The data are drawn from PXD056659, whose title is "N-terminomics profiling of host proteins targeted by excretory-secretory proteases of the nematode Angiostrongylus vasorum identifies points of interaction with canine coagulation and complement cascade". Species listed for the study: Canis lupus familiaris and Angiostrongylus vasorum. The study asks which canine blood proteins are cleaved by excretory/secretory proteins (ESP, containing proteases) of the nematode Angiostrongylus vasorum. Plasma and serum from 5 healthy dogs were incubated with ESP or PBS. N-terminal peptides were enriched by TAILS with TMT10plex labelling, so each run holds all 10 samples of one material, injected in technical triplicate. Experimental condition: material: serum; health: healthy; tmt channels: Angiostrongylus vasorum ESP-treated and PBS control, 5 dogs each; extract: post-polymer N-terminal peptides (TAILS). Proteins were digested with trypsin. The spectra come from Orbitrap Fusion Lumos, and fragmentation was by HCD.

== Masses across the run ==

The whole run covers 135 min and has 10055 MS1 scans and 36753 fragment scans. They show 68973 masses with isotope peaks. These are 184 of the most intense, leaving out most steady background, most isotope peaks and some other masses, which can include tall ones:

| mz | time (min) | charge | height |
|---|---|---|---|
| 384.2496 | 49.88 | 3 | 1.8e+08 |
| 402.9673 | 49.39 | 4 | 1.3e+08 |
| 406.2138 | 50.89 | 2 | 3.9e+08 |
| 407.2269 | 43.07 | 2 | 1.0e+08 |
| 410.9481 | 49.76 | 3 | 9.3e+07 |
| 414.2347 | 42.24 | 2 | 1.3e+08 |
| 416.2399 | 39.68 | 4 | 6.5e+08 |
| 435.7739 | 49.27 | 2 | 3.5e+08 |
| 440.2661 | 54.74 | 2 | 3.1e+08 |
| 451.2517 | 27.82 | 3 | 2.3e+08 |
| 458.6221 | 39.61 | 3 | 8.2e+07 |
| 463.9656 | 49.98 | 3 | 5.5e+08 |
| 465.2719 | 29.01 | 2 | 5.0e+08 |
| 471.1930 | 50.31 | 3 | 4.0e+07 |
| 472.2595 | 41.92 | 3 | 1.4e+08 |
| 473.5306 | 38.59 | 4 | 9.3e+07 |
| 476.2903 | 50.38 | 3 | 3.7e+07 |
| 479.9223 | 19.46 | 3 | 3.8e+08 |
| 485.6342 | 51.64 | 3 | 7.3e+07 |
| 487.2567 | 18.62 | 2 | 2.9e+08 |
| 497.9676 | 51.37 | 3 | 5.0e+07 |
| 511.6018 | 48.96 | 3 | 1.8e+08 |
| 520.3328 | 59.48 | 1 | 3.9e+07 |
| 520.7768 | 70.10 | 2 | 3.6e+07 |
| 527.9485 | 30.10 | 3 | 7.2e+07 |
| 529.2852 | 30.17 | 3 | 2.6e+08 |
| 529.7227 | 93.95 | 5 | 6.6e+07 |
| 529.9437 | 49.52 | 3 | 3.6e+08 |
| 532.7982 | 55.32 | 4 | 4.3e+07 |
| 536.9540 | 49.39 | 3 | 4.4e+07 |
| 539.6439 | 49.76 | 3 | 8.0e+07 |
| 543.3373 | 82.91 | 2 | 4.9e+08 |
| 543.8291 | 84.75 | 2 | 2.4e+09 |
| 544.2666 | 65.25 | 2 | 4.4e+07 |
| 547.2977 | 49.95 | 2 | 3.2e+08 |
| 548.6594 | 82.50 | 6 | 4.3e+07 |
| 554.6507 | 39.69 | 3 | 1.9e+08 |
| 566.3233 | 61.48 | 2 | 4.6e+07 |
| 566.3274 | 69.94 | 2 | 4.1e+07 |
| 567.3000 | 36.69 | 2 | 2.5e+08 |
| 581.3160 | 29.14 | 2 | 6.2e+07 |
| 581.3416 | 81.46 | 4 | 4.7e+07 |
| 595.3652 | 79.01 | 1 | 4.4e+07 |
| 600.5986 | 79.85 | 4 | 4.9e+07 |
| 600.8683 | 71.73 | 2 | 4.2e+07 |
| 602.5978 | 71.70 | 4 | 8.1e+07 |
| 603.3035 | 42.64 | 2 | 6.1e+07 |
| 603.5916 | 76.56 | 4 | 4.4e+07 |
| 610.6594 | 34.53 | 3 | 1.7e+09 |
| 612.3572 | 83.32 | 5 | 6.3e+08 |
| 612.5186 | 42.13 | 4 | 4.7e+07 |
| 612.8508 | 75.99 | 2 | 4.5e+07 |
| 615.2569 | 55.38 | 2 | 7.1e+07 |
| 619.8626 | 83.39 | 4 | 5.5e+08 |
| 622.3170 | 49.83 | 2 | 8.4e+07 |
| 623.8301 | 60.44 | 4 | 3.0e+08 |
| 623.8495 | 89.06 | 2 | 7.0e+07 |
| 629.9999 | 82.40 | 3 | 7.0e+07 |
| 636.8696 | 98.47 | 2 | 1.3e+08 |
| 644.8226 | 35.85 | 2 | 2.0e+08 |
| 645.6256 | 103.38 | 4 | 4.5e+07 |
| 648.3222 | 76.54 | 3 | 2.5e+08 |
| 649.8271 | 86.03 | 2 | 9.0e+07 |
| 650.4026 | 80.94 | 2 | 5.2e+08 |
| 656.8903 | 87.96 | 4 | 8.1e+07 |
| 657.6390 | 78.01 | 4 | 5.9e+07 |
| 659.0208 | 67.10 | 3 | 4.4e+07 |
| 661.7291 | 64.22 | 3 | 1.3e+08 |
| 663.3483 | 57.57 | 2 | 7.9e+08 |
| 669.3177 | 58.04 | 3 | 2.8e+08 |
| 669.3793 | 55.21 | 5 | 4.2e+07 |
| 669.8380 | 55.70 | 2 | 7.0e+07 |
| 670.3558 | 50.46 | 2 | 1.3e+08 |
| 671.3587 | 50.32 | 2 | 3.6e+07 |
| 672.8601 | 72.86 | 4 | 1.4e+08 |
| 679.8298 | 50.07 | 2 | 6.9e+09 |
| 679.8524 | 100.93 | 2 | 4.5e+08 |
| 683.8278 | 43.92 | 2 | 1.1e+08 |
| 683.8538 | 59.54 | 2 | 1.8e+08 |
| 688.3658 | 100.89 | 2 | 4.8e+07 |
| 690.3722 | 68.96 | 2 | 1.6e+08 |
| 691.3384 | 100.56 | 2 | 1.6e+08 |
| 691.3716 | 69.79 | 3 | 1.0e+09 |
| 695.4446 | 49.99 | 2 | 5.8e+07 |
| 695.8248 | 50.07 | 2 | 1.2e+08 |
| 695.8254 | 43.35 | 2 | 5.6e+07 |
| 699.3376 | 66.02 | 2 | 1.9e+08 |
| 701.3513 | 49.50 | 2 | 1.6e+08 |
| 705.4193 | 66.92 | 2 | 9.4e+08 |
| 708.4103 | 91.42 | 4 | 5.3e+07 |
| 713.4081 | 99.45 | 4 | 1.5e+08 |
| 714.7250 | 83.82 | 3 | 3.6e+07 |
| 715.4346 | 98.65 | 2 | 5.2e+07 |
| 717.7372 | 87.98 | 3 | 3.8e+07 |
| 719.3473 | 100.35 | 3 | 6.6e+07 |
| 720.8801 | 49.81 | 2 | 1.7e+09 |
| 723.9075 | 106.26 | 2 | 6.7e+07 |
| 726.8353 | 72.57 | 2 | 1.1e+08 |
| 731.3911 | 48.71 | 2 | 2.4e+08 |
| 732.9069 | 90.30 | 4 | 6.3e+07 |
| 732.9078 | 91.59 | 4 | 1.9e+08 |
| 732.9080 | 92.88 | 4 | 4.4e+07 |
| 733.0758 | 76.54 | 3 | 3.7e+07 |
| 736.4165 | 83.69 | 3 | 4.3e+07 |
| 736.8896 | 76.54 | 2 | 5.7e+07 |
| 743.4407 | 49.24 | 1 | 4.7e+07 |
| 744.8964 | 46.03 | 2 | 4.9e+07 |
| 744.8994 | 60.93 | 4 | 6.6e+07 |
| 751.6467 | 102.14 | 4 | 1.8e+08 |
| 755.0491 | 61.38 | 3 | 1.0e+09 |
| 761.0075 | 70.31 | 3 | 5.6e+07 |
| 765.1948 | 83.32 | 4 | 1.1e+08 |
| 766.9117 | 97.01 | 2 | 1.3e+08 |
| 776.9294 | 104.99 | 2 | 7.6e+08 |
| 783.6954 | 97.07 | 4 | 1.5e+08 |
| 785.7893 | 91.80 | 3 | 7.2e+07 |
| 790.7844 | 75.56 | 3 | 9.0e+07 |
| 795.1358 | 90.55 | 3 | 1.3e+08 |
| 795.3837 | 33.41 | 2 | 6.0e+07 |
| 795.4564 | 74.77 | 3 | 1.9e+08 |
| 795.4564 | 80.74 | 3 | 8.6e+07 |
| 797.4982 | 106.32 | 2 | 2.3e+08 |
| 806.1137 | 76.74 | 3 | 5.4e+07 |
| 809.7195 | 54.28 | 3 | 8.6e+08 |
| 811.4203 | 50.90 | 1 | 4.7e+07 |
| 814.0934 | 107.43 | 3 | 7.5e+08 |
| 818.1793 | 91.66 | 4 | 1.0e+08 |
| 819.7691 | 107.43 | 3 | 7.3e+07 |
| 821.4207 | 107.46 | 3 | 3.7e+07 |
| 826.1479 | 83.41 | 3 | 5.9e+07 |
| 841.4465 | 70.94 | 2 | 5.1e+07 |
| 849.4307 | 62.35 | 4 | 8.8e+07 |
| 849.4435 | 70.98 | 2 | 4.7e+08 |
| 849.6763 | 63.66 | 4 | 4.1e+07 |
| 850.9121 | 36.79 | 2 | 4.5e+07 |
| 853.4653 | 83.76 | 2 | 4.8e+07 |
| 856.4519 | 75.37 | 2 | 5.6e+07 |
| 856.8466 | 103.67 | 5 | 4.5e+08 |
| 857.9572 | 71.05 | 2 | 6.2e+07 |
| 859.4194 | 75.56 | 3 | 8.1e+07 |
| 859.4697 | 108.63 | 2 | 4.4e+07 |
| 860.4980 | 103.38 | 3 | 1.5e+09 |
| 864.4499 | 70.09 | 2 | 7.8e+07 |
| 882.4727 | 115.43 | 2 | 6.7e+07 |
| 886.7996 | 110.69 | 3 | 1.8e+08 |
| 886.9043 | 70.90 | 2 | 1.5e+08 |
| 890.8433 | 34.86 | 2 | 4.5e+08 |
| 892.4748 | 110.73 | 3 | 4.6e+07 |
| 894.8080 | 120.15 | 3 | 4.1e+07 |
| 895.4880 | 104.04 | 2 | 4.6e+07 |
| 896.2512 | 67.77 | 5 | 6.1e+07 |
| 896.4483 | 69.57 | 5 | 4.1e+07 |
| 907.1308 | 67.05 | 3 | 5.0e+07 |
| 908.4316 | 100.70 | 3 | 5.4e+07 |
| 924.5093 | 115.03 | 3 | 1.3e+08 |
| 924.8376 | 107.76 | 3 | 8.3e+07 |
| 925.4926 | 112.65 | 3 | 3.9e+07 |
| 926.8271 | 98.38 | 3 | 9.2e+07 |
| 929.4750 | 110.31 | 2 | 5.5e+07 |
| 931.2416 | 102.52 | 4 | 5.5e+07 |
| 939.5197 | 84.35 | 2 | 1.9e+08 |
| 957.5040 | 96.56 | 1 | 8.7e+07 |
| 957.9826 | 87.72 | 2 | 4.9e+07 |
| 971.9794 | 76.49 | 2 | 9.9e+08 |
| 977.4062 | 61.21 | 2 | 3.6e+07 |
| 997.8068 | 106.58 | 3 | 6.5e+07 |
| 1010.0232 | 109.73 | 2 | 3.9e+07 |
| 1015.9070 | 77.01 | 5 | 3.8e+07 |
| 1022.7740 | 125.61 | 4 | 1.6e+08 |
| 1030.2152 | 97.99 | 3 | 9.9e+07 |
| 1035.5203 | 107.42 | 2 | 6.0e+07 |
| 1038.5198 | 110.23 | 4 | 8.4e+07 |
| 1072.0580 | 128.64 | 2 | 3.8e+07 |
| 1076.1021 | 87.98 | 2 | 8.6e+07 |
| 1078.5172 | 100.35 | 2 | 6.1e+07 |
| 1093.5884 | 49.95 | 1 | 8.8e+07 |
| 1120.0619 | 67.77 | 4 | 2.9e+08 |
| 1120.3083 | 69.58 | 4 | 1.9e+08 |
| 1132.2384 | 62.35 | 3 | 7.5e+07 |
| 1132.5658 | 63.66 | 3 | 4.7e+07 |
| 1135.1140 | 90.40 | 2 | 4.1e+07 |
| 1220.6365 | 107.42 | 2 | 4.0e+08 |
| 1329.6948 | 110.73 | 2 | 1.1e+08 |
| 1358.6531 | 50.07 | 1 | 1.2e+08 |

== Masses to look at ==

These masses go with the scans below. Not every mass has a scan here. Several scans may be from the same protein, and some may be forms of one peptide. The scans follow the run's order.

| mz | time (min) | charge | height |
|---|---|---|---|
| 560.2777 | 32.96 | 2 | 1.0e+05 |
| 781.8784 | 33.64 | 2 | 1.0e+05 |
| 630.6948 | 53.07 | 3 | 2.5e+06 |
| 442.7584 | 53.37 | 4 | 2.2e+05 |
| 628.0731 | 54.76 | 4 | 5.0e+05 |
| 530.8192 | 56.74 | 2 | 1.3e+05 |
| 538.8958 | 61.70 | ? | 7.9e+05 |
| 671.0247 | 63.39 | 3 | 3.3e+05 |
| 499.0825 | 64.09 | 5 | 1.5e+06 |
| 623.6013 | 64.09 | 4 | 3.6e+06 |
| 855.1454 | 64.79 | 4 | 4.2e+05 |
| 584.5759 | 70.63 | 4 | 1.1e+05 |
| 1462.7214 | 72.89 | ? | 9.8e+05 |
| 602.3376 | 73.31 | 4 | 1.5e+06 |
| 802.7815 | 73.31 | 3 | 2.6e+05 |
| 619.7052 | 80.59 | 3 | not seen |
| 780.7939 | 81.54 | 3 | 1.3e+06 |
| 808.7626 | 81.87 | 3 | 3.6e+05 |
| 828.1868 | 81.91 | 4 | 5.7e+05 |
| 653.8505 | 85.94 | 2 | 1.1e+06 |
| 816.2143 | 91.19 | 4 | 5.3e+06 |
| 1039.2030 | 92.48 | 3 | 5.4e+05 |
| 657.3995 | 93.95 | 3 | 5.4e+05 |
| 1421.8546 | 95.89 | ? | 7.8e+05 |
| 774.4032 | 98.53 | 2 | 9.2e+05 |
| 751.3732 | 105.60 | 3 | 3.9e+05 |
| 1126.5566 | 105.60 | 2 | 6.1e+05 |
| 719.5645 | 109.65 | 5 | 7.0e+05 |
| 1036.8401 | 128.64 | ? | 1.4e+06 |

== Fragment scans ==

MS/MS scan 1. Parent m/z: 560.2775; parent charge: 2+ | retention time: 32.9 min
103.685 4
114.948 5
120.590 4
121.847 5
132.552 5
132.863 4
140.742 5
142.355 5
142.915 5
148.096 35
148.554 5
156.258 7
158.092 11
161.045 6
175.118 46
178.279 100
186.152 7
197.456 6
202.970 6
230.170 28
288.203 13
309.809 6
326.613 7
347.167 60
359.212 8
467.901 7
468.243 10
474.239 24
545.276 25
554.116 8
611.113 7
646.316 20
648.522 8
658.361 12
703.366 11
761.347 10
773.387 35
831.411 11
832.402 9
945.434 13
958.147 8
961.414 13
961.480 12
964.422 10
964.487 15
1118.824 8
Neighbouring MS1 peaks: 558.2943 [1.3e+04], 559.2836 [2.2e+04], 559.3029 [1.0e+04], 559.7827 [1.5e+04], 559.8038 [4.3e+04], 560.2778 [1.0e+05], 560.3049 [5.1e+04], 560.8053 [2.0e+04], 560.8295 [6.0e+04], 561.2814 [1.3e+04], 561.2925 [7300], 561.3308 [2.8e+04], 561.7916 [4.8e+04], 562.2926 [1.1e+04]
Assignment: [+229.1629]-EDAIDGDR
How sure: very strong
Fragment annotation:
ion	m/z
y1-NH3	158.092
y1	175.118
whole tag	230.170
y3	347.167
b1	359.212
b2	474.239
b3	545.276
y6	646.316
b4	658.361
y7	761.347
b5	773.387
b7	945.434

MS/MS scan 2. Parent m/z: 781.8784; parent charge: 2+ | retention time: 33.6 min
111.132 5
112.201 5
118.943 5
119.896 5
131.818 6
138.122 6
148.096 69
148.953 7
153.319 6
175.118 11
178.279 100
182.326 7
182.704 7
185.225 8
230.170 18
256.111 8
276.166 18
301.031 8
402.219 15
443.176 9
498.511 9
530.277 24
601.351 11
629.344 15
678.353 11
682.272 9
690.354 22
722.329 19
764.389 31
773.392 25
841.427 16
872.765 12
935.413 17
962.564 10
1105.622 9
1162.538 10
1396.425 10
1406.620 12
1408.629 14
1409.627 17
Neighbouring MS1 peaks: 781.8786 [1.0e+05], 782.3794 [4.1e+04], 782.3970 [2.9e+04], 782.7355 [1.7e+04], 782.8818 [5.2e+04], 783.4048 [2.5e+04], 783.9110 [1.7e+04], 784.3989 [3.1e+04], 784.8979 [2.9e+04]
Assignment: [+229.1629]-GDQVPDTESETR
How sure: very strong
Fragment annotation:
ion	m/z
y1	175.118
whole tag	230.170
y2	276.166
b2	402.219
b3	530.277
a4	601.351
b4	629.344
y6	722.329
b6	841.427

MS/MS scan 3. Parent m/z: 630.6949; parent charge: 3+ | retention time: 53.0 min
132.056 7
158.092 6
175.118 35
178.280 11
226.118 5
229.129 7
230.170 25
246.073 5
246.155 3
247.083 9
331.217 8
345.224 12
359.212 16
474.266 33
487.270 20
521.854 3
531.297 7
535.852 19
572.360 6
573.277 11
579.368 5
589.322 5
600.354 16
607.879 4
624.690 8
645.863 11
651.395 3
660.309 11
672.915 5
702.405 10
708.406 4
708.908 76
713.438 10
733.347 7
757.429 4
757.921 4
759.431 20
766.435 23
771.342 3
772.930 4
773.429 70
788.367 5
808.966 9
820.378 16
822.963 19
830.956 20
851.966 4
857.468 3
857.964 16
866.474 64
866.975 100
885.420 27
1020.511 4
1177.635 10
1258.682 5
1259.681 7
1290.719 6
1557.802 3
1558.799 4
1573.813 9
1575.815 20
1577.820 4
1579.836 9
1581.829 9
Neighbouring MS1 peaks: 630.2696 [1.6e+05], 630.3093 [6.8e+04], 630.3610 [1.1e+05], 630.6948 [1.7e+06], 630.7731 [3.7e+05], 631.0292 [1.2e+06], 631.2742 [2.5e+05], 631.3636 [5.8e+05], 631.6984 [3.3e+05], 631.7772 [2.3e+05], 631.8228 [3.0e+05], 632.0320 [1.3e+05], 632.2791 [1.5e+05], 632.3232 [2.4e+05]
Assignment: [+229.1629]-EQIIK[+229.1629]SGSDEVAR
How sure: very strong
Fragment annotation:
ion	m/z
y1-NH3	158.092
y1	175.118
y2-NH3	229.129
whole tag	230.170
y2	246.155
a1	331.217
y3	345.224
b1	359.212
y4	474.266
b2	487.270
b5++	535.852
a3	572.360
b6++	579.368
y9++	589.322
b3	600.354
b7++	607.879
prec-H2O+++	624.690
y10++	645.863
b8++	651.395
y11++	702.405
b9++	708.908
b4	713.438
y7	733.347
y12-H2O++	757.429
y12-NH3++	757.921
y12++	766.435
b10++	773.429
y8	820.378
b11++	822.963
y9	1177.635
y10	1290.719

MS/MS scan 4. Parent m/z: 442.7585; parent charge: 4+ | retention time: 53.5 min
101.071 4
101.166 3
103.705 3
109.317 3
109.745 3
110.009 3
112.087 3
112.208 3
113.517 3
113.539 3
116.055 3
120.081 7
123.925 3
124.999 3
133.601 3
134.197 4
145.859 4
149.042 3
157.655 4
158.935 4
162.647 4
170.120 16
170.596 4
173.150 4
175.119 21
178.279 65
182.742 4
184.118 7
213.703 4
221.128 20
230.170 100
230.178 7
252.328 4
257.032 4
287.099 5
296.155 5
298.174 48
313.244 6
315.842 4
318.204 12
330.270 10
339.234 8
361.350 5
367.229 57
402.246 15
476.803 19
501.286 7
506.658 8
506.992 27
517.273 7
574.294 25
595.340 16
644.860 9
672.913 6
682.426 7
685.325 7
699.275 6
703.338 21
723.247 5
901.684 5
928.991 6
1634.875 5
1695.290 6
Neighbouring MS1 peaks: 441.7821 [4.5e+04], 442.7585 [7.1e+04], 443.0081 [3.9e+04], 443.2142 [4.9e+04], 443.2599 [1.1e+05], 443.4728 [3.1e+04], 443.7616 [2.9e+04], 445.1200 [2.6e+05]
Assignment: [+229.1629]-HLDK[+229.1629]LEGDNLR
How sure: very strong
Fragment annotation:
ion	m/z
Imm-R-NH3	112.087
y1	175.119
b1++	184.118
whole tag	230.170
internal GDN	287.099
b3++	298.174
b4+++	318.204
a1	339.234
b1	367.229
y3	402.246
b4++	476.803
y4	517.273
y5	574.294
b3	595.340
y9++	644.860
y6-H2O	685.325
y6	703.338

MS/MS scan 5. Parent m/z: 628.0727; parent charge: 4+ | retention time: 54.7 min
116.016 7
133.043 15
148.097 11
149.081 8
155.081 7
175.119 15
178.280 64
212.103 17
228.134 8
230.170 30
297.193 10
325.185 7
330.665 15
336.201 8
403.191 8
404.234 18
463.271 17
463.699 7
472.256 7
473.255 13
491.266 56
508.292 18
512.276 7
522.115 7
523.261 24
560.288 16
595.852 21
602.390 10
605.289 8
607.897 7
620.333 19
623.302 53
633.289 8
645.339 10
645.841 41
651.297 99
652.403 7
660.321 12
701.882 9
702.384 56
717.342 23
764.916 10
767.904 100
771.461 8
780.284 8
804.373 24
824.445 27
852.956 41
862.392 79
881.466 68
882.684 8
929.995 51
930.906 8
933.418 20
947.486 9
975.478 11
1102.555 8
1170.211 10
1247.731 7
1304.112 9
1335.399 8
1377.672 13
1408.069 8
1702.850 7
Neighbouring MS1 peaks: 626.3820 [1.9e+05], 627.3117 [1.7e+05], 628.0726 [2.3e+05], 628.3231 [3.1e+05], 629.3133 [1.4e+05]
Assignment: [+229.1629]-SSSC[+57.0215]PGGIMLK[+229.1629]ESGHGYQR
How sure: very strong
Fragment annotation:
ion	m/z
Imm-C(cam)	133.043
internal PG	155.081
y1	175.119
internal PGG	212.103
internal GGI	228.134
whole tag	230.170
internal PGGI	325.185
y5++	330.665
b2	404.234
a3	463.271
b3-H2O	473.255
b3	491.266
y11+++	512.276
y4	523.261
internal MLK[+229.1629]	602.390
y15+++	620.333
a4	623.302
b4-H2O	633.289
y9++	645.841
b4	651.297
y5	660.321
y10++	702.384
y6	717.342
y11++	767.904
y7	804.373
y12++	824.445
y13++	852.956
b7	862.392
y14++	881.466
y15++	929.995
y8	933.418
a8	947.486
b8	975.478

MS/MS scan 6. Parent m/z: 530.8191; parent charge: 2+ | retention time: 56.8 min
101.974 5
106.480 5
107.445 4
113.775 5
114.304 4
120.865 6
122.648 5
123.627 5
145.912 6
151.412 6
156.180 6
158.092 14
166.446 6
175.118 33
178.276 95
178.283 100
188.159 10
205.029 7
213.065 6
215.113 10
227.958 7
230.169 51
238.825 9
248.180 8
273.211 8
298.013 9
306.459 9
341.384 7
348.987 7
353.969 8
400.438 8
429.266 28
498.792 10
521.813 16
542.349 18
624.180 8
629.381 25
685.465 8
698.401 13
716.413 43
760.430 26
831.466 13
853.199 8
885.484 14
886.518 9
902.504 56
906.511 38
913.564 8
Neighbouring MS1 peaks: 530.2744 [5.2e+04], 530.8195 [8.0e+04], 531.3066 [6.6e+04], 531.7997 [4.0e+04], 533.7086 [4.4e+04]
Assignment: [+229.1629]-AGALSSLGR
How sure: very strong
Fragment annotation:
ion	m/z
y1-NH3	158.092
y1	175.118
y2-NH3	215.113
whole tag	230.169
a1	273.211
b3	429.266
prec-H2O++	521.813
b4	542.349
b5	629.381
b6-H2O	698.401
b6	716.413
y8	760.430
b8	886.518

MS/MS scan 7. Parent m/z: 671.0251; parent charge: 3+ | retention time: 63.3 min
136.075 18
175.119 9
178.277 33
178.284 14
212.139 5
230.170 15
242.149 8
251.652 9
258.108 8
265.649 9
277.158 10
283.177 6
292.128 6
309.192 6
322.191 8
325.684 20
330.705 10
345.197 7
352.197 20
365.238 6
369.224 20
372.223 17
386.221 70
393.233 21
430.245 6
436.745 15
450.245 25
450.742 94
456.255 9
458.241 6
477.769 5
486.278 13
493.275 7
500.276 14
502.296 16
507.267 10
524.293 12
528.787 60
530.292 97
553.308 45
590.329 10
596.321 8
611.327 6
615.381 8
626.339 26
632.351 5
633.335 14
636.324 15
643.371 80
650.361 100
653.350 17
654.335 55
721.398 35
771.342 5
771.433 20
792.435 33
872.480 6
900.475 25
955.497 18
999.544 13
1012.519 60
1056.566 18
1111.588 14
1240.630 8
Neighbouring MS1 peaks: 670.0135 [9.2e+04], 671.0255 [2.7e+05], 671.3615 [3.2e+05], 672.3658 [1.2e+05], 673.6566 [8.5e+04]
Assignment: [+229.1629]-YHIQEVGYAAPPSPPR
How sure: very strong
Fragment annotation:
ion	m/z
Imm-Y	136.075
y1	175.119
whole tag	230.170
internal IQ	242.149
internal QE	258.108
b2++	265.649
y5++	277.158
internal GYA	292.128
b3++	322.191
y6++	325.684
y3-NH3	352.197
a1	365.238
y3	369.224
b4++	386.221
b1	393.233
b5++	450.742
y4	456.255
b6++	500.276
a2	502.296
b7++	528.787
b2	530.292
y5	553.308
a3	615.381
y6-H2O	632.351
y6-NH3	633.335
b3	643.371
y6	650.361
y7	721.398
b4	771.433
y8	792.435
a5	872.480
b5	900.475
y9	955.497
b6	999.544
y10	1012.519
b7	1056.566
y11	1111.588
y12	1240.630

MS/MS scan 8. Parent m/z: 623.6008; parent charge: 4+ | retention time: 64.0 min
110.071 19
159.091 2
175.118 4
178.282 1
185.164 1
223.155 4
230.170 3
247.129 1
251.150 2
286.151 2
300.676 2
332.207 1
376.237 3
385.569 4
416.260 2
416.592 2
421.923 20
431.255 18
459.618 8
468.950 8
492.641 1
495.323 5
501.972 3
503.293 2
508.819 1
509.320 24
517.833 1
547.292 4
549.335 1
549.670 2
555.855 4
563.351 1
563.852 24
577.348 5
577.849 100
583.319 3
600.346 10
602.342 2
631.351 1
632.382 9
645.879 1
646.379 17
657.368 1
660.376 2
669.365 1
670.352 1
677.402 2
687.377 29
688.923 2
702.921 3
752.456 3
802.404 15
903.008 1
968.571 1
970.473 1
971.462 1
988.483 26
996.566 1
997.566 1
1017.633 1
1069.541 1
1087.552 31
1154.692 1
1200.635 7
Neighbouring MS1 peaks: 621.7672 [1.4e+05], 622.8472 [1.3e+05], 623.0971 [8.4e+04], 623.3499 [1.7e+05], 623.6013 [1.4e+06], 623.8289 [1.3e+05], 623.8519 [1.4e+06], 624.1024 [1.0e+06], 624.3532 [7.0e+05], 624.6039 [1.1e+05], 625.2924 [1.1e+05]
Assignment: [+229.1629]-STEIK[+229.1629]HHIVWDSPSLQR
How sure: very strong
Fragment annotation:
ion	m/z
Imm-H	110.071
Imm-W	159.091
y1	175.118
internal HI-CO	223.155
whole tag	230.170
internal HI	251.150
y2-NH3	286.151
y5++	300.676
b6+++	385.569
y3	416.260
b7+++	431.255
b8+++	468.950
internal K[+229.1629]H	495.323
b9+++	501.972
y4	503.293
b5++	509.320
b3	547.292
b6++	577.849
y5-NH3	583.319
y5	600.346
b11+++	602.342
b12+++	631.351
a4	632.382
b7++	646.379
b4	660.376
y6-NH3	670.352
y6	687.377
b8++	702.921
b9++	752.456
y7	802.404
b11++	903.008
y8-H2O	970.473
y8-NH3	971.462
y8	988.483
b5	1017.633
y9-H2O	1069.541
y9	1087.552
b6	1154.692
y10	1200.635

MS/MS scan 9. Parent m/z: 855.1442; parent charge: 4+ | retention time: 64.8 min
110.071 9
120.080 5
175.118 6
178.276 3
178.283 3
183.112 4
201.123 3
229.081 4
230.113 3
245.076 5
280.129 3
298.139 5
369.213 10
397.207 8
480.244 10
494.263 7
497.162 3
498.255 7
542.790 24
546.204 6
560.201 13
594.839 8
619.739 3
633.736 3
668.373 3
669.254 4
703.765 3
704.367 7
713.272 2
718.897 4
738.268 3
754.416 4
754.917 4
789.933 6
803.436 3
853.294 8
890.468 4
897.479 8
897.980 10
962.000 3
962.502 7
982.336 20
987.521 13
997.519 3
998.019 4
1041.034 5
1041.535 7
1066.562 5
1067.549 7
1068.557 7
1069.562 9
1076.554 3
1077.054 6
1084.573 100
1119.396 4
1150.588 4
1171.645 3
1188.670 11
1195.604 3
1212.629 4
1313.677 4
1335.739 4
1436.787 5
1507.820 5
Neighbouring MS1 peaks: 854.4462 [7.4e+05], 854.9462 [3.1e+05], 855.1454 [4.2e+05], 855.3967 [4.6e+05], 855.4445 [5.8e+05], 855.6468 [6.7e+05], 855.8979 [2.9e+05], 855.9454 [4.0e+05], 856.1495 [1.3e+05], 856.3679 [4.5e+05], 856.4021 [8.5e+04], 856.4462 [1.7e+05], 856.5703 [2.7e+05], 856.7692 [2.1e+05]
Assignment: [+42.0106]-ADEQHDDEHFASAESGAAATFPK[+229.1629]QC[+57.0215]SALR
How sure: very strong
Fragment annotation:
ion	m/z
Imm-H	110.071
Imm-F	120.080
y1	175.118
b2	229.081
internal ASA	230.113
internal HDDE	497.162
b9++	560.201
y8++	594.839
b10++	633.736
y9++	668.373
b11++	669.254
b12-H2O++	703.765
y10++	718.897
b6	738.268
y11++	754.416
y11++ isotope	754.917
y12++	789.933
b7	853.294
y15++	897.479
y15++ isotope	897.980
y16++	962.000
b8	982.336
y17++	997.519
y17++ isotope	998.019
y18++	1041.034
y18++ isotope	1041.535
y19-H2O++	1067.549
y19++	1076.554
y19++ isotope	1077.054
b9	1119.396
y8-NH3	1171.645
y8	1188.670
y9	1335.739
y10	1436.787
y11	1507.820

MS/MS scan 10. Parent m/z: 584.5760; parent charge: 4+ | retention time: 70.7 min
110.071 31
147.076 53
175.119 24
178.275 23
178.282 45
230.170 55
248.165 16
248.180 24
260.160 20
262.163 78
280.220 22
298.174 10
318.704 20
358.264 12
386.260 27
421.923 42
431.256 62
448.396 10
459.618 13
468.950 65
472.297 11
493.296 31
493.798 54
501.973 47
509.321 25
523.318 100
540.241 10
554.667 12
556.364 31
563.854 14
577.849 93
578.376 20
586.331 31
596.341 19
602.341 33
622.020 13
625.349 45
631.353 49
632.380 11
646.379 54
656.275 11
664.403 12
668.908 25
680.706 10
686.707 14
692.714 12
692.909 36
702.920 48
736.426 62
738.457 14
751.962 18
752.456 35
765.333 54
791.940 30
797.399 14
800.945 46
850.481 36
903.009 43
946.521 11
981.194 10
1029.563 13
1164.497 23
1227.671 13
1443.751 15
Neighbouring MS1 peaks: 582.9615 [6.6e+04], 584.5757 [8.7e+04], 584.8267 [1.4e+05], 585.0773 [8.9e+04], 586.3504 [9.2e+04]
Compared with scan 8, the neutral mass is about 156.10 Da lighter. The peaks in common include scan 8's b7+++, b8++, b8+++, b9++, b9+++, b11++, b11+++ and b12+++. Shifted by that mass: scan 8's y3 to 260.160 (y2 here).
Assignment: [+229.1629]-STEIK[+229.1629]HHIVWDSPSLQ
How sure: very strong
Fragment annotation:
ion	m/z
Imm-H	110.071
y1	147.076
whole tag	230.170
y2	260.160
internal PSL	298.174
b7+++	431.256
b8+++	468.950
b9+++	501.973
b5++	509.321
b6++	577.849
b11+++	602.341
b12+++	631.353
internal K[+229.1629]HH	632.380
b7++	646.379
b14+++	692.714
b8++	702.920
b9++	752.456
b11++	903.009
b12++	946.521
b14-H2O++	1029.563

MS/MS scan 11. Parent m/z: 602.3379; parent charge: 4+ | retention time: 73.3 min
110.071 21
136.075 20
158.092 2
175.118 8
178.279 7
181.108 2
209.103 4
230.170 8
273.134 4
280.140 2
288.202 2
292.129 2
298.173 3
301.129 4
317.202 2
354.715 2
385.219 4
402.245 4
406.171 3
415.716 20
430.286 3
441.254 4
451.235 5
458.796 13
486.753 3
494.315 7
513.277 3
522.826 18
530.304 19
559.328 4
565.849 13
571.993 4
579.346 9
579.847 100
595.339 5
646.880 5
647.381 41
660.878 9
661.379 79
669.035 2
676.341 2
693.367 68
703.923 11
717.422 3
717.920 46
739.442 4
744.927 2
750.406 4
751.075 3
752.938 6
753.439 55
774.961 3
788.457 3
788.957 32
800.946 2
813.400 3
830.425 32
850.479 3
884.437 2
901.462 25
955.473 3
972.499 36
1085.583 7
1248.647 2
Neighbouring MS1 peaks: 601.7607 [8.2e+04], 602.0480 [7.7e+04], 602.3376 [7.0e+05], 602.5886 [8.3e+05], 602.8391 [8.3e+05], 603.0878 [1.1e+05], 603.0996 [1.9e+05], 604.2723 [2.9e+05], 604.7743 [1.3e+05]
Assignment: [+229.1629]-SIEK[+229.1629]AGNYLAAHYQNLR
How sure: very strong
Fragment annotation:
ion	m/z
Imm-H	110.071
Imm-Y	136.075
y1-NH3	158.092
y1	175.118
internal AH-CO	181.108
internal AH	209.103
whole tag	230.170
internal HY-CO	273.134
internal AAH	280.140
y2	288.202
internal YQ	292.129
internal HY	301.129
b1	317.202
y3-NH3	385.219
y3	402.245
internal YQN	406.171
y6++	415.716
b2	430.286
y7++	451.235
b4++	458.796
y8++	486.753
b5++	494.315
y4-NH3	513.277
b6++	522.826
y4	530.304
b3	559.328
b12+++	571.993
b7++	579.847
b8++	661.379
b14+++	669.035
y5-NH3	676.341
y5	693.367
b9++	717.920
b10-NH3++	744.927
b10++	753.439
b11++	788.957
y6-NH3	813.400
y6	830.425
y7-NH3	884.437
y7	901.462
y8-NH3	955.473
y8	972.499
y9	1085.583
y10	1248.647

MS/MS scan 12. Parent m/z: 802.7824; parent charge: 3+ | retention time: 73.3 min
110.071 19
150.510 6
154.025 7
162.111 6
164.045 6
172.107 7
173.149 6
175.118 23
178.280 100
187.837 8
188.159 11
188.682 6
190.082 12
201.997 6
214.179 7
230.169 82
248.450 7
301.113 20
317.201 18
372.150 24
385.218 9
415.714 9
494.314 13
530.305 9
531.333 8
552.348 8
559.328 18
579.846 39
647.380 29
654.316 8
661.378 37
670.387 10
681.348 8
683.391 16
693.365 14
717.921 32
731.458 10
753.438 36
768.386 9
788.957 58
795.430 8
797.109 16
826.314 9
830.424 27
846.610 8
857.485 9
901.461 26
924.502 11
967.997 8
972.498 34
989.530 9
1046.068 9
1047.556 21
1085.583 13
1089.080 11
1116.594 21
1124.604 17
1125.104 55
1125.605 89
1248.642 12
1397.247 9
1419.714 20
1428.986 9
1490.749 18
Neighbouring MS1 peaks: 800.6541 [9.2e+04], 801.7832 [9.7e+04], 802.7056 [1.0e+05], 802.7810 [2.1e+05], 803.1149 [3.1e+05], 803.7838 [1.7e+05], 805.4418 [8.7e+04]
Same neutral mass as scan 11, at another charge and at about the same time. The peaks in common include scan 11's y4, y5, y6, y6++, y7, y8, y9 and y10.
Assignment: [+229.1629]-SIEK[+229.1629]AGNYLAAHYQNLR
How sure: very strong
Fragment annotation:
ion	m/z
Imm-H	110.071
y1	175.118
whole tag	230.169
b1	317.201
y3-NH3	385.218
y6++	415.714
b5++	494.314
y4	530.305
a3	531.333
b3	559.328
b7++	579.846
b8++	661.378
y5	693.365
b9++	717.921
b10++	753.438
b11++	788.957
prec-NH3+++	797.109
y6	830.424
b12++	857.485
y7	901.461
y14++	924.502
y8	972.498
y9	1085.583
y10	1248.642
y12	1419.714
y13	1490.749

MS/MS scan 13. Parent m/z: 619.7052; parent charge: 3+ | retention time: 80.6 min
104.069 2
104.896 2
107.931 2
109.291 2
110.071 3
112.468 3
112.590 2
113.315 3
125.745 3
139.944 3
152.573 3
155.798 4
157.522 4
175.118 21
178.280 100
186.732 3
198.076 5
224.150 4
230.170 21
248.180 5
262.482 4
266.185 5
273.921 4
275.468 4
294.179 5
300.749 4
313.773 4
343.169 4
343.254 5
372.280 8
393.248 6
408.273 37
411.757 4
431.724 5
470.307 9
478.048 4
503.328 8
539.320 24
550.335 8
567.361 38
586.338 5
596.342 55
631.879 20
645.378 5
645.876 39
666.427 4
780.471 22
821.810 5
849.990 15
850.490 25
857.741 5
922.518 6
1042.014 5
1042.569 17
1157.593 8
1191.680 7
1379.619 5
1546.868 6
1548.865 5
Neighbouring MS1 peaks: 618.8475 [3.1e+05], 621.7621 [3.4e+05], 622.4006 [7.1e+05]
Assignment: [+229.1629]-LK[+229.1629]DFDNVPPVVR
How sure: very strong
Fragment annotation:
ion	m/z
y1	175.118
whole tag	230.170
internal VPP	294.179
b1	343.254
internal VPPV	393.248
b3++	408.273
y4	470.307
b5++	539.320
y5-NH3	550.335
y5	567.361
b6++	596.342
b7++	645.876
y6	666.427
y7	780.471
y9	1042.569
y10	1157.593
b6	1191.680

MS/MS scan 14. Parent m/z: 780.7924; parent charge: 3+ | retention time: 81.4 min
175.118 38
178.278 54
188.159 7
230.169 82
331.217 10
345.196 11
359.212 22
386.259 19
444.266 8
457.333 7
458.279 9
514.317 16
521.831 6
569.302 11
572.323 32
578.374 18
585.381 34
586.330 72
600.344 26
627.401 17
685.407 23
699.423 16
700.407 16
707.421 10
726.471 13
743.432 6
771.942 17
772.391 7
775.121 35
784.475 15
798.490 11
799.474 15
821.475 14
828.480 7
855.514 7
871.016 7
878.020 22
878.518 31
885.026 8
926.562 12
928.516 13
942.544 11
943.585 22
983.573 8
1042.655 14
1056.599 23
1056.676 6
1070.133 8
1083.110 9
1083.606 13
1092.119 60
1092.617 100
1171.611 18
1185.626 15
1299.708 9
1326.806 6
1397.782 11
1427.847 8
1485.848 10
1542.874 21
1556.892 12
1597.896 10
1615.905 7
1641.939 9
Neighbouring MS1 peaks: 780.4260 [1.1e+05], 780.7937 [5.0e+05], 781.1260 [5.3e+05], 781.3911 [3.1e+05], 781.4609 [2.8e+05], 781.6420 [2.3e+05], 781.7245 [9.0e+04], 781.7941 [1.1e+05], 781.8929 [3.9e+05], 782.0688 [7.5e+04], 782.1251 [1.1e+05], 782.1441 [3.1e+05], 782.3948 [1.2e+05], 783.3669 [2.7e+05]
Assignment: [+229.1629]-EVQLVGSGGELVK[+229.1629]PGGSLR
How sure: moderate
Fragment annotation:
ion	m/z
y1	175.118
whole tag	230.169
a1	331.217
b1	359.212
b2	458.279
y8++	521.831
y9++	578.374
b4	699.423
y13++	743.432
y14++	771.942
prec-NH3+++	775.121
b5	798.490
y15++	821.475
b6	855.514
b13++	878.020
b13++ isotope	878.518
b7	942.544
y7	943.585
b16++	983.573
y8	1042.655
b10	1185.626
b12	1397.782
y13	1485.848
y14	1542.874
y15	1641.939

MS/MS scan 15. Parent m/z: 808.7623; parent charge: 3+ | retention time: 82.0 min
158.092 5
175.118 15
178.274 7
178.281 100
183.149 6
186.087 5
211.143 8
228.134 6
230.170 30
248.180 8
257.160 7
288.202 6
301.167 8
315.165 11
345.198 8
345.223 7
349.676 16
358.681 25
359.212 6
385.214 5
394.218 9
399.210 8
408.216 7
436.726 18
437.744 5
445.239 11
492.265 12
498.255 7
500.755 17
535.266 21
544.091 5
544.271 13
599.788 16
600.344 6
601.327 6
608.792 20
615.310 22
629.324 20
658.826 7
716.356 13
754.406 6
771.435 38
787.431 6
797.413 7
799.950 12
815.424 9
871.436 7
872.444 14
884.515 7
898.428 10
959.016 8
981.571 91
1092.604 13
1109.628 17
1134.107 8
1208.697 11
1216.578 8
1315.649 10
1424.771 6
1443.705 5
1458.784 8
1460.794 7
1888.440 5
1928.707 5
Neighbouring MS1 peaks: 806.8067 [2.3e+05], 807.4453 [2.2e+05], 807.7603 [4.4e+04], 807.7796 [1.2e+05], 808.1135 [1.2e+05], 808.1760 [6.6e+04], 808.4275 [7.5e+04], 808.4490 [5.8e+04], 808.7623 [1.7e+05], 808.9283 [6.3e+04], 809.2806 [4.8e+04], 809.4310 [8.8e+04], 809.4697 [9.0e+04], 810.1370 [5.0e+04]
Assignment: [+229.1629]-DFHSVGQSEVQPLPSLEAVR
How sure: very strong
Fragment annotation:
ion	m/z
y1-NH3	158.092
y1	175.118
internal PL-CO	183.149
internal GQ	186.087
internal PL	211.143
internal VQ	228.134
whole tag	230.170
y2-NH3	257.160
b3++	315.165
b1	345.198
y3	345.223
b4-H2O++	349.676
b4++	358.681
b5-H2O++	399.210
b5++	408.216
b6++	436.726
b2	492.265
internal PSLEA	498.255
b7++	500.755
b8-H2O++	535.266
b8++	544.271
b9-H2O++	599.788
a3	601.327
b9++	608.792
b3	629.324
b4	716.356
y7-NH3	754.406
y7	771.435
a5	787.431
b5-H2O	797.413
b5	815.424
b6	872.444
y8	884.515
y9	981.571
y10-NH3	1092.604
y10	1109.628
y11	1208.697
b9	1216.578
b10	1315.649
y13	1424.771
b11	1443.705

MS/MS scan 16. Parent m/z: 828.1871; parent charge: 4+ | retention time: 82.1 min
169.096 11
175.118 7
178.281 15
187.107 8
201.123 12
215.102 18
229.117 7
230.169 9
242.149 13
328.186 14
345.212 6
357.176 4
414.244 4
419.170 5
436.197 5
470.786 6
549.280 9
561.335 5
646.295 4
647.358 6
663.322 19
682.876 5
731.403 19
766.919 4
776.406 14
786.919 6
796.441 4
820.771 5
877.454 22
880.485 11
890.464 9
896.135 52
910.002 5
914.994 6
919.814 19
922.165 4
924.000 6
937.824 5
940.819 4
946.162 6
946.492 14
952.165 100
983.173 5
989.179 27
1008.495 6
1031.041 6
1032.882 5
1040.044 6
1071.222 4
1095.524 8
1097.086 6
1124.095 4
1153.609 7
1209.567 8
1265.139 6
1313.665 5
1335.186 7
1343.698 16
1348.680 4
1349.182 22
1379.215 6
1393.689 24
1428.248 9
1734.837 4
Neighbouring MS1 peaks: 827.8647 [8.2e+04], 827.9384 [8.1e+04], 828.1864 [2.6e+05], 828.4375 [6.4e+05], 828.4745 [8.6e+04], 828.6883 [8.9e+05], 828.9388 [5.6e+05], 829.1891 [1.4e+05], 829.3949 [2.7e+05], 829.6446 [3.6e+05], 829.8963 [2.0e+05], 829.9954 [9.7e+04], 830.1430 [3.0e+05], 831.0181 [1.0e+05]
Assignment: VDIQPAPENVK[+229.1629]RPQDALNSMTLNIC[+57.0215]TR
How sure: very strong
Fragment annotation:
ion	m/z
internal PA	169.096
y1	175.118
a2	187.107
internal DI-CO	201.123
b2	215.102
internal DI	229.117
whole tag	230.169
internal IQ	242.149
b3	328.186
internal DIQ	357.176
y3-NH3	419.170
y3	436.197
y4	549.280
y5-NH3	646.295
y5	663.322
y6	776.406
y19+++	820.771
y7	877.454
y21+++	896.135
y22+++	919.814
y23+++	952.165
y8	1008.495
y9	1095.524
y17++	1124.095
y10	1209.567
y21-NH3++	1335.186
y21++	1343.698
y22++	1379.215
y12	1393.689

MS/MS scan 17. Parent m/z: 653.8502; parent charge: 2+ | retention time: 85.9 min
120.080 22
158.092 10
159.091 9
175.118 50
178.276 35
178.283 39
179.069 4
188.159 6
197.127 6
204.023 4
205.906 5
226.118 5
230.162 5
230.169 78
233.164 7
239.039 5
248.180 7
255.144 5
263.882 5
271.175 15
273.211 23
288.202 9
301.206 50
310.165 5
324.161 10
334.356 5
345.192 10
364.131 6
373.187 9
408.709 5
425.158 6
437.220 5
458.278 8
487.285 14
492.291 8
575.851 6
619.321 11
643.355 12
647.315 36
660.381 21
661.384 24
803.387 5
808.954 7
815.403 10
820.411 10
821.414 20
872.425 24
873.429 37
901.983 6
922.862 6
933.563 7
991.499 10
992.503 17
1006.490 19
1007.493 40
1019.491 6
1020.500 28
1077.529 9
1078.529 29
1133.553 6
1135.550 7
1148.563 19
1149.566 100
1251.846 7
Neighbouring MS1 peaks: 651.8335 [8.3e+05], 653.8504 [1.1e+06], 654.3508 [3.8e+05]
Assignment: [+229.1629]-AWC[+57.0215]PAGFIR
How sure: strong
Fragment annotation:
ion	m/z
Imm-F	120.080
y1-NH3	158.092
Imm-W	159.091
y1	175.118
internal PAG	226.118
whole tag	230.169
y2-NH3	271.175
a1	273.211
y2	288.202
b1	301.206
internal PAGF	373.187
b2	487.285
y4	492.291
a3	619.321
y6-NH3	643.355
b3	647.315
y6	660.381
y7-NH3	803.387
b5	815.403
y7	820.411
b6	872.425
a7	991.499
y8	1006.490
b7	1019.491

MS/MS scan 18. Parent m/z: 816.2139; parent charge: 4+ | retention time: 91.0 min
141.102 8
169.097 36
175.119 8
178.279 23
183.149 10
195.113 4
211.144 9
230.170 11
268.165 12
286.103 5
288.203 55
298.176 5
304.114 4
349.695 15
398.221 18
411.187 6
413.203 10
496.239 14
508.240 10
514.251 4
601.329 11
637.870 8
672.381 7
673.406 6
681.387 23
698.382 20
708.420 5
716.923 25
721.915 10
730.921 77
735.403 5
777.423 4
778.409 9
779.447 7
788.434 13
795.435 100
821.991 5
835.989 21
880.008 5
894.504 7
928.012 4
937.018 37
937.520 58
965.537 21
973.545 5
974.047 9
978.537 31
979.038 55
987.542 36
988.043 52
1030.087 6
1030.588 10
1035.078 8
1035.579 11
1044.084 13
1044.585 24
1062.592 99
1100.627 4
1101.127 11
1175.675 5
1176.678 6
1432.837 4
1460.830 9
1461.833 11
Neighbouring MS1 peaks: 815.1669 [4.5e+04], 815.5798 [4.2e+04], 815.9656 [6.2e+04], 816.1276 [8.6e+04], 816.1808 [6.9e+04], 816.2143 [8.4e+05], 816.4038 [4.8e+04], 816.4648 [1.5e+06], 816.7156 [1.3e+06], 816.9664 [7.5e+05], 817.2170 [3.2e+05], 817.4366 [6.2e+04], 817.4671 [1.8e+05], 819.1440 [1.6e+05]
Assignment: unknown

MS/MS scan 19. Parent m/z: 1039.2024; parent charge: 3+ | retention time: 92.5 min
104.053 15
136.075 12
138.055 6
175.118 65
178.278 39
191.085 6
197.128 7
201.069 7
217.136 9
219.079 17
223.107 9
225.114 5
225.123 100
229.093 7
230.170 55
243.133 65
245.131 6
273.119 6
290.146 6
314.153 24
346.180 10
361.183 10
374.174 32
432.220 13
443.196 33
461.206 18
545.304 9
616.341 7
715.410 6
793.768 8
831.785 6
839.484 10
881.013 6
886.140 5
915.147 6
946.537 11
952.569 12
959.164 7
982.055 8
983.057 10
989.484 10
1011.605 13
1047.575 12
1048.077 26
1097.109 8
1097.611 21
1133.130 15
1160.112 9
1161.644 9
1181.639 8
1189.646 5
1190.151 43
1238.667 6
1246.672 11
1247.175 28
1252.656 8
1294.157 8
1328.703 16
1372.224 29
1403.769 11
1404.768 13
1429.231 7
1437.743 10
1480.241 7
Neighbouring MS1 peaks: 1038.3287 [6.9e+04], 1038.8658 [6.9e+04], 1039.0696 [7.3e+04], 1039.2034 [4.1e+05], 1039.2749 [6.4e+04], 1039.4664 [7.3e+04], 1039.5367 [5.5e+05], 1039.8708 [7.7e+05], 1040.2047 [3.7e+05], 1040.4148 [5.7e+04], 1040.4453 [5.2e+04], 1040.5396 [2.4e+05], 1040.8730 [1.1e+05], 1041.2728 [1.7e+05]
Assignment: [+42.0106]-SIMSYNGGAVMAMK[+229.1629]GK[+229.1629]NC[+57.0215]VAIAADR
How sure: very strong
Fragment annotation:
ion	m/z
Imm-M	104.053
Imm-Y	136.075
y1	175.118
internal MS-CO	191.085
internal MS-H2O	201.069
internal IM-CO	217.136
internal MS	219.079
b2-H2O	225.123
internal NGG	229.093
whole tag	230.170
b2	243.133
internal IM	245.131
y2-NH3	273.119
y2	290.146
a3	346.180
y3	361.183
b3	374.174
y4	432.220
b4-H2O	443.196
b4	461.206
y5	545.304
y6	616.341
y7	715.410
y12++	881.013
y13++	946.537
y14++	982.055
y9	989.484
y15++	1047.575
y15++ isotope	1048.077
y16++	1097.109
y19++	1189.646
y20++	1246.672
y20++ isotope	1247.175
y11	1403.769
y11 isotope	1404.768

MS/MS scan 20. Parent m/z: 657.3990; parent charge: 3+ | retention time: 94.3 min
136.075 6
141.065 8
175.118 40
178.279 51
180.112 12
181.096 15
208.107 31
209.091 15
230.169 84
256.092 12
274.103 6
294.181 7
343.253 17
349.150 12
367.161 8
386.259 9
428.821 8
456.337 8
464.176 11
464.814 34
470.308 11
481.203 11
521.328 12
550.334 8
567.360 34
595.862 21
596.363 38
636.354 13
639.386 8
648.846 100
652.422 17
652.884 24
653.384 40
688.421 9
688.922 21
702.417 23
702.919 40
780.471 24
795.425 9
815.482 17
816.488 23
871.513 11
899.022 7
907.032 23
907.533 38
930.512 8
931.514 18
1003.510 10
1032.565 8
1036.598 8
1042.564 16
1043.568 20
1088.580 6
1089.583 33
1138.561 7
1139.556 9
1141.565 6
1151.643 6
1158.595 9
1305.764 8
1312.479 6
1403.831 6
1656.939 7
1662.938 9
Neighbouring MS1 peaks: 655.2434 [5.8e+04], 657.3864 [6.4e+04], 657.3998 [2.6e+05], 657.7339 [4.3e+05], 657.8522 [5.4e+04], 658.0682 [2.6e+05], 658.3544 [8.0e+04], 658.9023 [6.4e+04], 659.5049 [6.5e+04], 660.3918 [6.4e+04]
Compared with scan 13, this peptide measures about 113.08 Da heavier. Recurring here: that scan's b1, y1, y4, y5, y7 and y9. Shifted by that mass, divided by the ion's charge: that scan's b3++ to 464.814 (b4++ here), b5++ to 595.862 (b6++ here), b6++ to 652.884 (b7++ here), b7++ to 702.417 (b8++ here).
Assignment: [+229.1629]-LLK[+229.1629]DFDNVPPVVR
How sure: very strong
Fragment annotation:
ion	m/z
y1	175.118
whole tag	230.169
internal VPP	294.181
b1	343.253
b2	456.337
b4++	464.814
y4	470.308
y5-NH3	550.334
y5	567.360
b6++	595.862
b7++	652.884
b8++	702.417
y7	780.471
y9	1042.564
y9 isotope	1043.568
b8	1403.831

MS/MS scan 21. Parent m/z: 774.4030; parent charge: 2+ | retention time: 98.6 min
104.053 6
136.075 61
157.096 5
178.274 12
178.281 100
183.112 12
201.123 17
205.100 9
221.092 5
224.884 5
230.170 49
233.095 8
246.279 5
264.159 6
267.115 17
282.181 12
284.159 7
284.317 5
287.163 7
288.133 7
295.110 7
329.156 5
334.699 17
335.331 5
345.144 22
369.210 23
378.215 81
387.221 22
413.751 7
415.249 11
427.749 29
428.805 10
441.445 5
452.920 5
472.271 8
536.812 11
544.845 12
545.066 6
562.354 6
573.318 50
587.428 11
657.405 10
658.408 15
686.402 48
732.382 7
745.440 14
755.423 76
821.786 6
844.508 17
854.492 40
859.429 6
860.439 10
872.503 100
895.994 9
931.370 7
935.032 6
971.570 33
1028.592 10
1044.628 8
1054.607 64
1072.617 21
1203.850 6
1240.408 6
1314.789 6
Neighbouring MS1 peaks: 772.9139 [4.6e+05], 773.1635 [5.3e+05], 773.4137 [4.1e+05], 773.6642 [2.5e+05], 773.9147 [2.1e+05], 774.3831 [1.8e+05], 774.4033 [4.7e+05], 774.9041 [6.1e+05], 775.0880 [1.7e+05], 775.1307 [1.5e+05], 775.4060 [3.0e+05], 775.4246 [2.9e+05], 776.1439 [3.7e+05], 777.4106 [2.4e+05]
Assignment: [+229.1629]-GQGTLSVVTMYY
How sure: very strong
Fragment annotation:
ion	m/z
Imm-M	104.053
Imm-Y	136.075
internal LS-H2O	183.112
internal LS	201.123
internal TM-CO	205.100
whole tag	230.170
internal TM	233.095
internal MY-CO	267.115
internal MY	295.110
y2	345.144
internal SVVT	387.221
b2	415.249
b3	472.271
b4	573.318
a5	658.408
b5	686.402
b6-H2O	755.423
a7	844.508
b7-H2O	854.492
b7	872.503
b8	971.570
a9	1044.628
b9-H2O	1054.607
b9	1072.617

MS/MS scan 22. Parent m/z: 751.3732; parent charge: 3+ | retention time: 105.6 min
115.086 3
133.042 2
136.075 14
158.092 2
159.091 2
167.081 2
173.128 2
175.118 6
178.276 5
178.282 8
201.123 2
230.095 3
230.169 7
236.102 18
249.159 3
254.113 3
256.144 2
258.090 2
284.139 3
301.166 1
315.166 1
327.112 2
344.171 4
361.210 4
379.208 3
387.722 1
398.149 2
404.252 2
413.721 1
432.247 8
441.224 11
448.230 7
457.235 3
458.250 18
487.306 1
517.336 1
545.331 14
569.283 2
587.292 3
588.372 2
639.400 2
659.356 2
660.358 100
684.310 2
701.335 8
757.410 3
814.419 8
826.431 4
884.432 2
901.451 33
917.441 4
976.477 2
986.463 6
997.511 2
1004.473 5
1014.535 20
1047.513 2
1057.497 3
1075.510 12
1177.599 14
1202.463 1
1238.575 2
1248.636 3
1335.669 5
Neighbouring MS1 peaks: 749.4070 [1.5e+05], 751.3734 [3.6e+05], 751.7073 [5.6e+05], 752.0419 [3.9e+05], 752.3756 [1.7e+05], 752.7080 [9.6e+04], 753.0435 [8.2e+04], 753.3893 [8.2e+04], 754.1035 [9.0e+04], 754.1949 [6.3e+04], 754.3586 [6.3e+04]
Assignment: [+229.1629]-MALDPC[+57.0215]SAYISLNEPWR
How sure: very strong
Fragment annotation:
ion	m/z
Imm-C(cam)	133.042
Imm-Y	136.075
y1-NH3	158.092
Imm-W	159.091
internal IS-CO	173.128
y1	175.118
internal IS	201.123
internal PC[+57.0215]-CO	230.095
whole tag	230.169
internal PW-CO	256.144
internal PC[+57.0215]	258.090
internal PW	284.139
internal SLN	315.166
y2-NH3	344.171
b1	361.210
a2	404.252
b2	432.247
y3-NH3	441.224
y3	458.250
a3	517.336
b3	545.331
y4-H2O	569.283
y4	587.292
b4	660.358
y5-NH3	684.310
y5	701.335
b5	757.410
y6	814.419
y7-NH3	884.432
y7	901.451
b6	917.441
a7	976.477
b7-H2O	986.463
y8-NH3	997.511
b7	1004.473
y8	1014.535
a8	1047.513
b8-H2O	1057.497
b8	1075.510
y9	1177.599
b9	1238.575
y10	1248.636
y11	1335.669

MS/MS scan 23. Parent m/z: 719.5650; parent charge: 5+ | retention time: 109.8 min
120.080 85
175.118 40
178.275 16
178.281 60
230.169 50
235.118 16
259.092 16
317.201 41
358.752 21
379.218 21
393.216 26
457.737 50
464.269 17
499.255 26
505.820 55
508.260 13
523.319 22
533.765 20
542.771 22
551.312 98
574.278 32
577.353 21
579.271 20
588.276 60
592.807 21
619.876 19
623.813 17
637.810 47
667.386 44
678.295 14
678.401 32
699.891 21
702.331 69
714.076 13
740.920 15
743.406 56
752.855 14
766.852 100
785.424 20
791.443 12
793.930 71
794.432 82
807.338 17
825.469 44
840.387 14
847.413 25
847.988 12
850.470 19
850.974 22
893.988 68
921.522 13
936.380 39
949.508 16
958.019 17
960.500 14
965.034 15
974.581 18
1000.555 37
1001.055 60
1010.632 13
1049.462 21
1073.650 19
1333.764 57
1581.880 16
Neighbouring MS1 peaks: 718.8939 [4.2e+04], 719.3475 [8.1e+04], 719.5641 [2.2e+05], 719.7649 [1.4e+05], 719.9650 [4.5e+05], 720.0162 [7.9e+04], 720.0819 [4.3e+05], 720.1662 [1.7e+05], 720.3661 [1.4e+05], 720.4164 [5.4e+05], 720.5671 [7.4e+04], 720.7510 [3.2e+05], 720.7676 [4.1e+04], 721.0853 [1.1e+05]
Assignment: [+229.1629]-SPHPHETC[+57.0215]VEEFQSLTSC[+57.0215]LDFK[+229.1629]AFLR
How sure: very strong
Fragment annotation:
ion	m/z
Imm-F	120.080
y1	175.118
whole tag	230.169
internal PH	235.118
internal EE	259.092
b1	317.201
b5++	393.216
b6++	457.737
b7-H2O++	499.255
y6++	505.820
b7++	508.260
a3	523.319
b3	551.312
b8-H2O++	579.271
b8++	588.276
y8++	619.876
b9++	637.810
y9++	699.891
b10++	702.331
y10++	743.406
b11++	766.852
b5	785.424
y11++	793.930
y11++ isotope	794.432
b12++	840.387
y12++	850.470
y12++ isotope	850.974
y13++	893.988
y14-NH3++	949.508
y14++	958.019
y6	1010.632

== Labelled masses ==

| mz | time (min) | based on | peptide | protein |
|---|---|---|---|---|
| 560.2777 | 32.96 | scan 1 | [+229.1629]-EDAIDGDR | Complement C3 (A0A8C0NYP3) |
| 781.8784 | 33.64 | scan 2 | [+229.1629]-GDQVPDTESETR | Complement C3 (A0A8C0NYP3) |
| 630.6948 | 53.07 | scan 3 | [+229.1629]-EQIIK[+229.1629]SGSDEVAR | Complement C3 (A0A8C0NYP3) |
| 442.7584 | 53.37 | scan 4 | [+229.1629]-HLDK[+229.1629]LEGDNLR | Complement C3 (A0A8C0NYP3) |
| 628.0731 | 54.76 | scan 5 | [+229.1629]-SSSC[+57.0215]PGGIMLK[+229.1629]ESGHGYQR | APOM |
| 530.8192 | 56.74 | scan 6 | [+229.1629]-AGALSSLGR | HMCN2 |
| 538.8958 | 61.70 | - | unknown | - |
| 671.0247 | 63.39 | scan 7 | [+229.1629]-YHIQEVGYAAPPSPPR | ECM1 |
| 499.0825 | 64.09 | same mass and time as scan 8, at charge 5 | [+229.1629]-STEIK[+229.1629]HHIVWDSPSLQR | Complement C3 (A0A8C0NYP3) |
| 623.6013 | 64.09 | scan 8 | [+229.1629]-STEIK[+229.1629]HHIVWDSPSLQR | Complement C3 (A0A8C0NYP3) |
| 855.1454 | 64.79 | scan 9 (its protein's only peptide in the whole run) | [+42.0106]-ADEQHDDEHFASAESGAAATFPK[+229.1629]QC[+57.0215]SALR | Eukaryotic translation initiation factor 5A (A0A0K0D311) (rests on one peptide) |
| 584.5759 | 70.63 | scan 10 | [+229.1629]-STEIK[+229.1629]HHIVWDSPSLQ | Complement C3 (A0A8C0NYP3) |
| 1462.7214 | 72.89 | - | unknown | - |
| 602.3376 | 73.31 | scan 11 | [+229.1629]-SIEK[+229.1629]AGNYLAAHYQNLR | Complement C3 (A0A8C0NYP3) |
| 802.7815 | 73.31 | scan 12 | [+229.1629]-SIEK[+229.1629]AGNYLAAHYQNLR | Complement C3 (A0A8C0NYP3) |
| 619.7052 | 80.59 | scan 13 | [+229.1629]-LK[+229.1629]DFDNVPPVVR | Complement C3 (A0A8C0NYP3) |
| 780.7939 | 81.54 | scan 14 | [+229.1629]-EVQLVGSGGELVK[+229.1629]PGGSLR (uncertain) | - |
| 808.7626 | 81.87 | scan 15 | [+229.1629]-DFHSVGQSEVQPLPSLEAVR | ECM1 |
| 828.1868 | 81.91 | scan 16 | VDIQPAPENVK[+229.1629]RPQDALNSMTLNIC[+57.0215]TR | Complement C3 (A0A8C0NYP3) |
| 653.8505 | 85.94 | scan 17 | [+229.1629]-AWC[+57.0215]PAGFIR | HMCN2 |
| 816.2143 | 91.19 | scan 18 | unknown | - |
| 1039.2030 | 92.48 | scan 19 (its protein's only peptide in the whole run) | [+42.0106]-SIMSYNGGAVMAMK[+229.1629]GK[+229.1629]NC[+57.0215]VAIAADR | PSMB3 (rests on one peptide) |
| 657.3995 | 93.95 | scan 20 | [+229.1629]-LLK[+229.1629]DFDNVPPVVR | Complement C3 (A0A8C0NYP3) |
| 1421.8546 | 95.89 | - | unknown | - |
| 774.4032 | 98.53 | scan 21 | [+229.1629]-GQGTLSVVTMYY | Complement C3 (A0A8C0NYP3) |
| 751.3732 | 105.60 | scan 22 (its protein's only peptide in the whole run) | [+229.1629]-MALDPC[+57.0215]SAYISLNEPWR | OIT3 (rests on one peptide) |
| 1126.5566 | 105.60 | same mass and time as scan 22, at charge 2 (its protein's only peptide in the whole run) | [+229.1629]-MALDPC[+57.0215]SAYISLNEPWR | OIT3 (rests on one peptide) |
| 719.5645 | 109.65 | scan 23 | [+229.1629]-SPHPHETC[+57.0215]VEEFQSLTSC[+57.0215]LDFK[+229.1629]AFLR | APOM |
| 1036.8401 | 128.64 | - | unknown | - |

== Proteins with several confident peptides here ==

- Scans 1, 2, 3, 4, 8, 10, 11, 12, 13, 16, 20 and 21: 11 peptides of Complement C3 (C3, A0A8C0NYP3, Canis lupus). These scans cover residues 1018-1029, 1042-1049, 1218-1234, 1248-1258, 1292-1304, 1354-1370, 1388-1399, 1415-1441 and 1616-1628 of its 1713 residues.
- Scans 5 and 23: 2 peptides of Apolipoprotein M (APOM, A0A8C0MAQ8, Canis lupus). These scans cover residues 125-143 and 150-175 of its 188 residues.
- Scans 6 and 17: 2 peptides of Hemicentin-2 (HMCN2, A0A8P0NL49, Canis lupus). These scans cover residues 4829-4846 of its 5049 residues.
- Scans 7 and 15: 2 peptides of Extracellular matrix protein 1 (ECM1, A0A8I3P5P0, Canis lupus). These scans cover residues 40-55 and 70-89 of its 584 residues.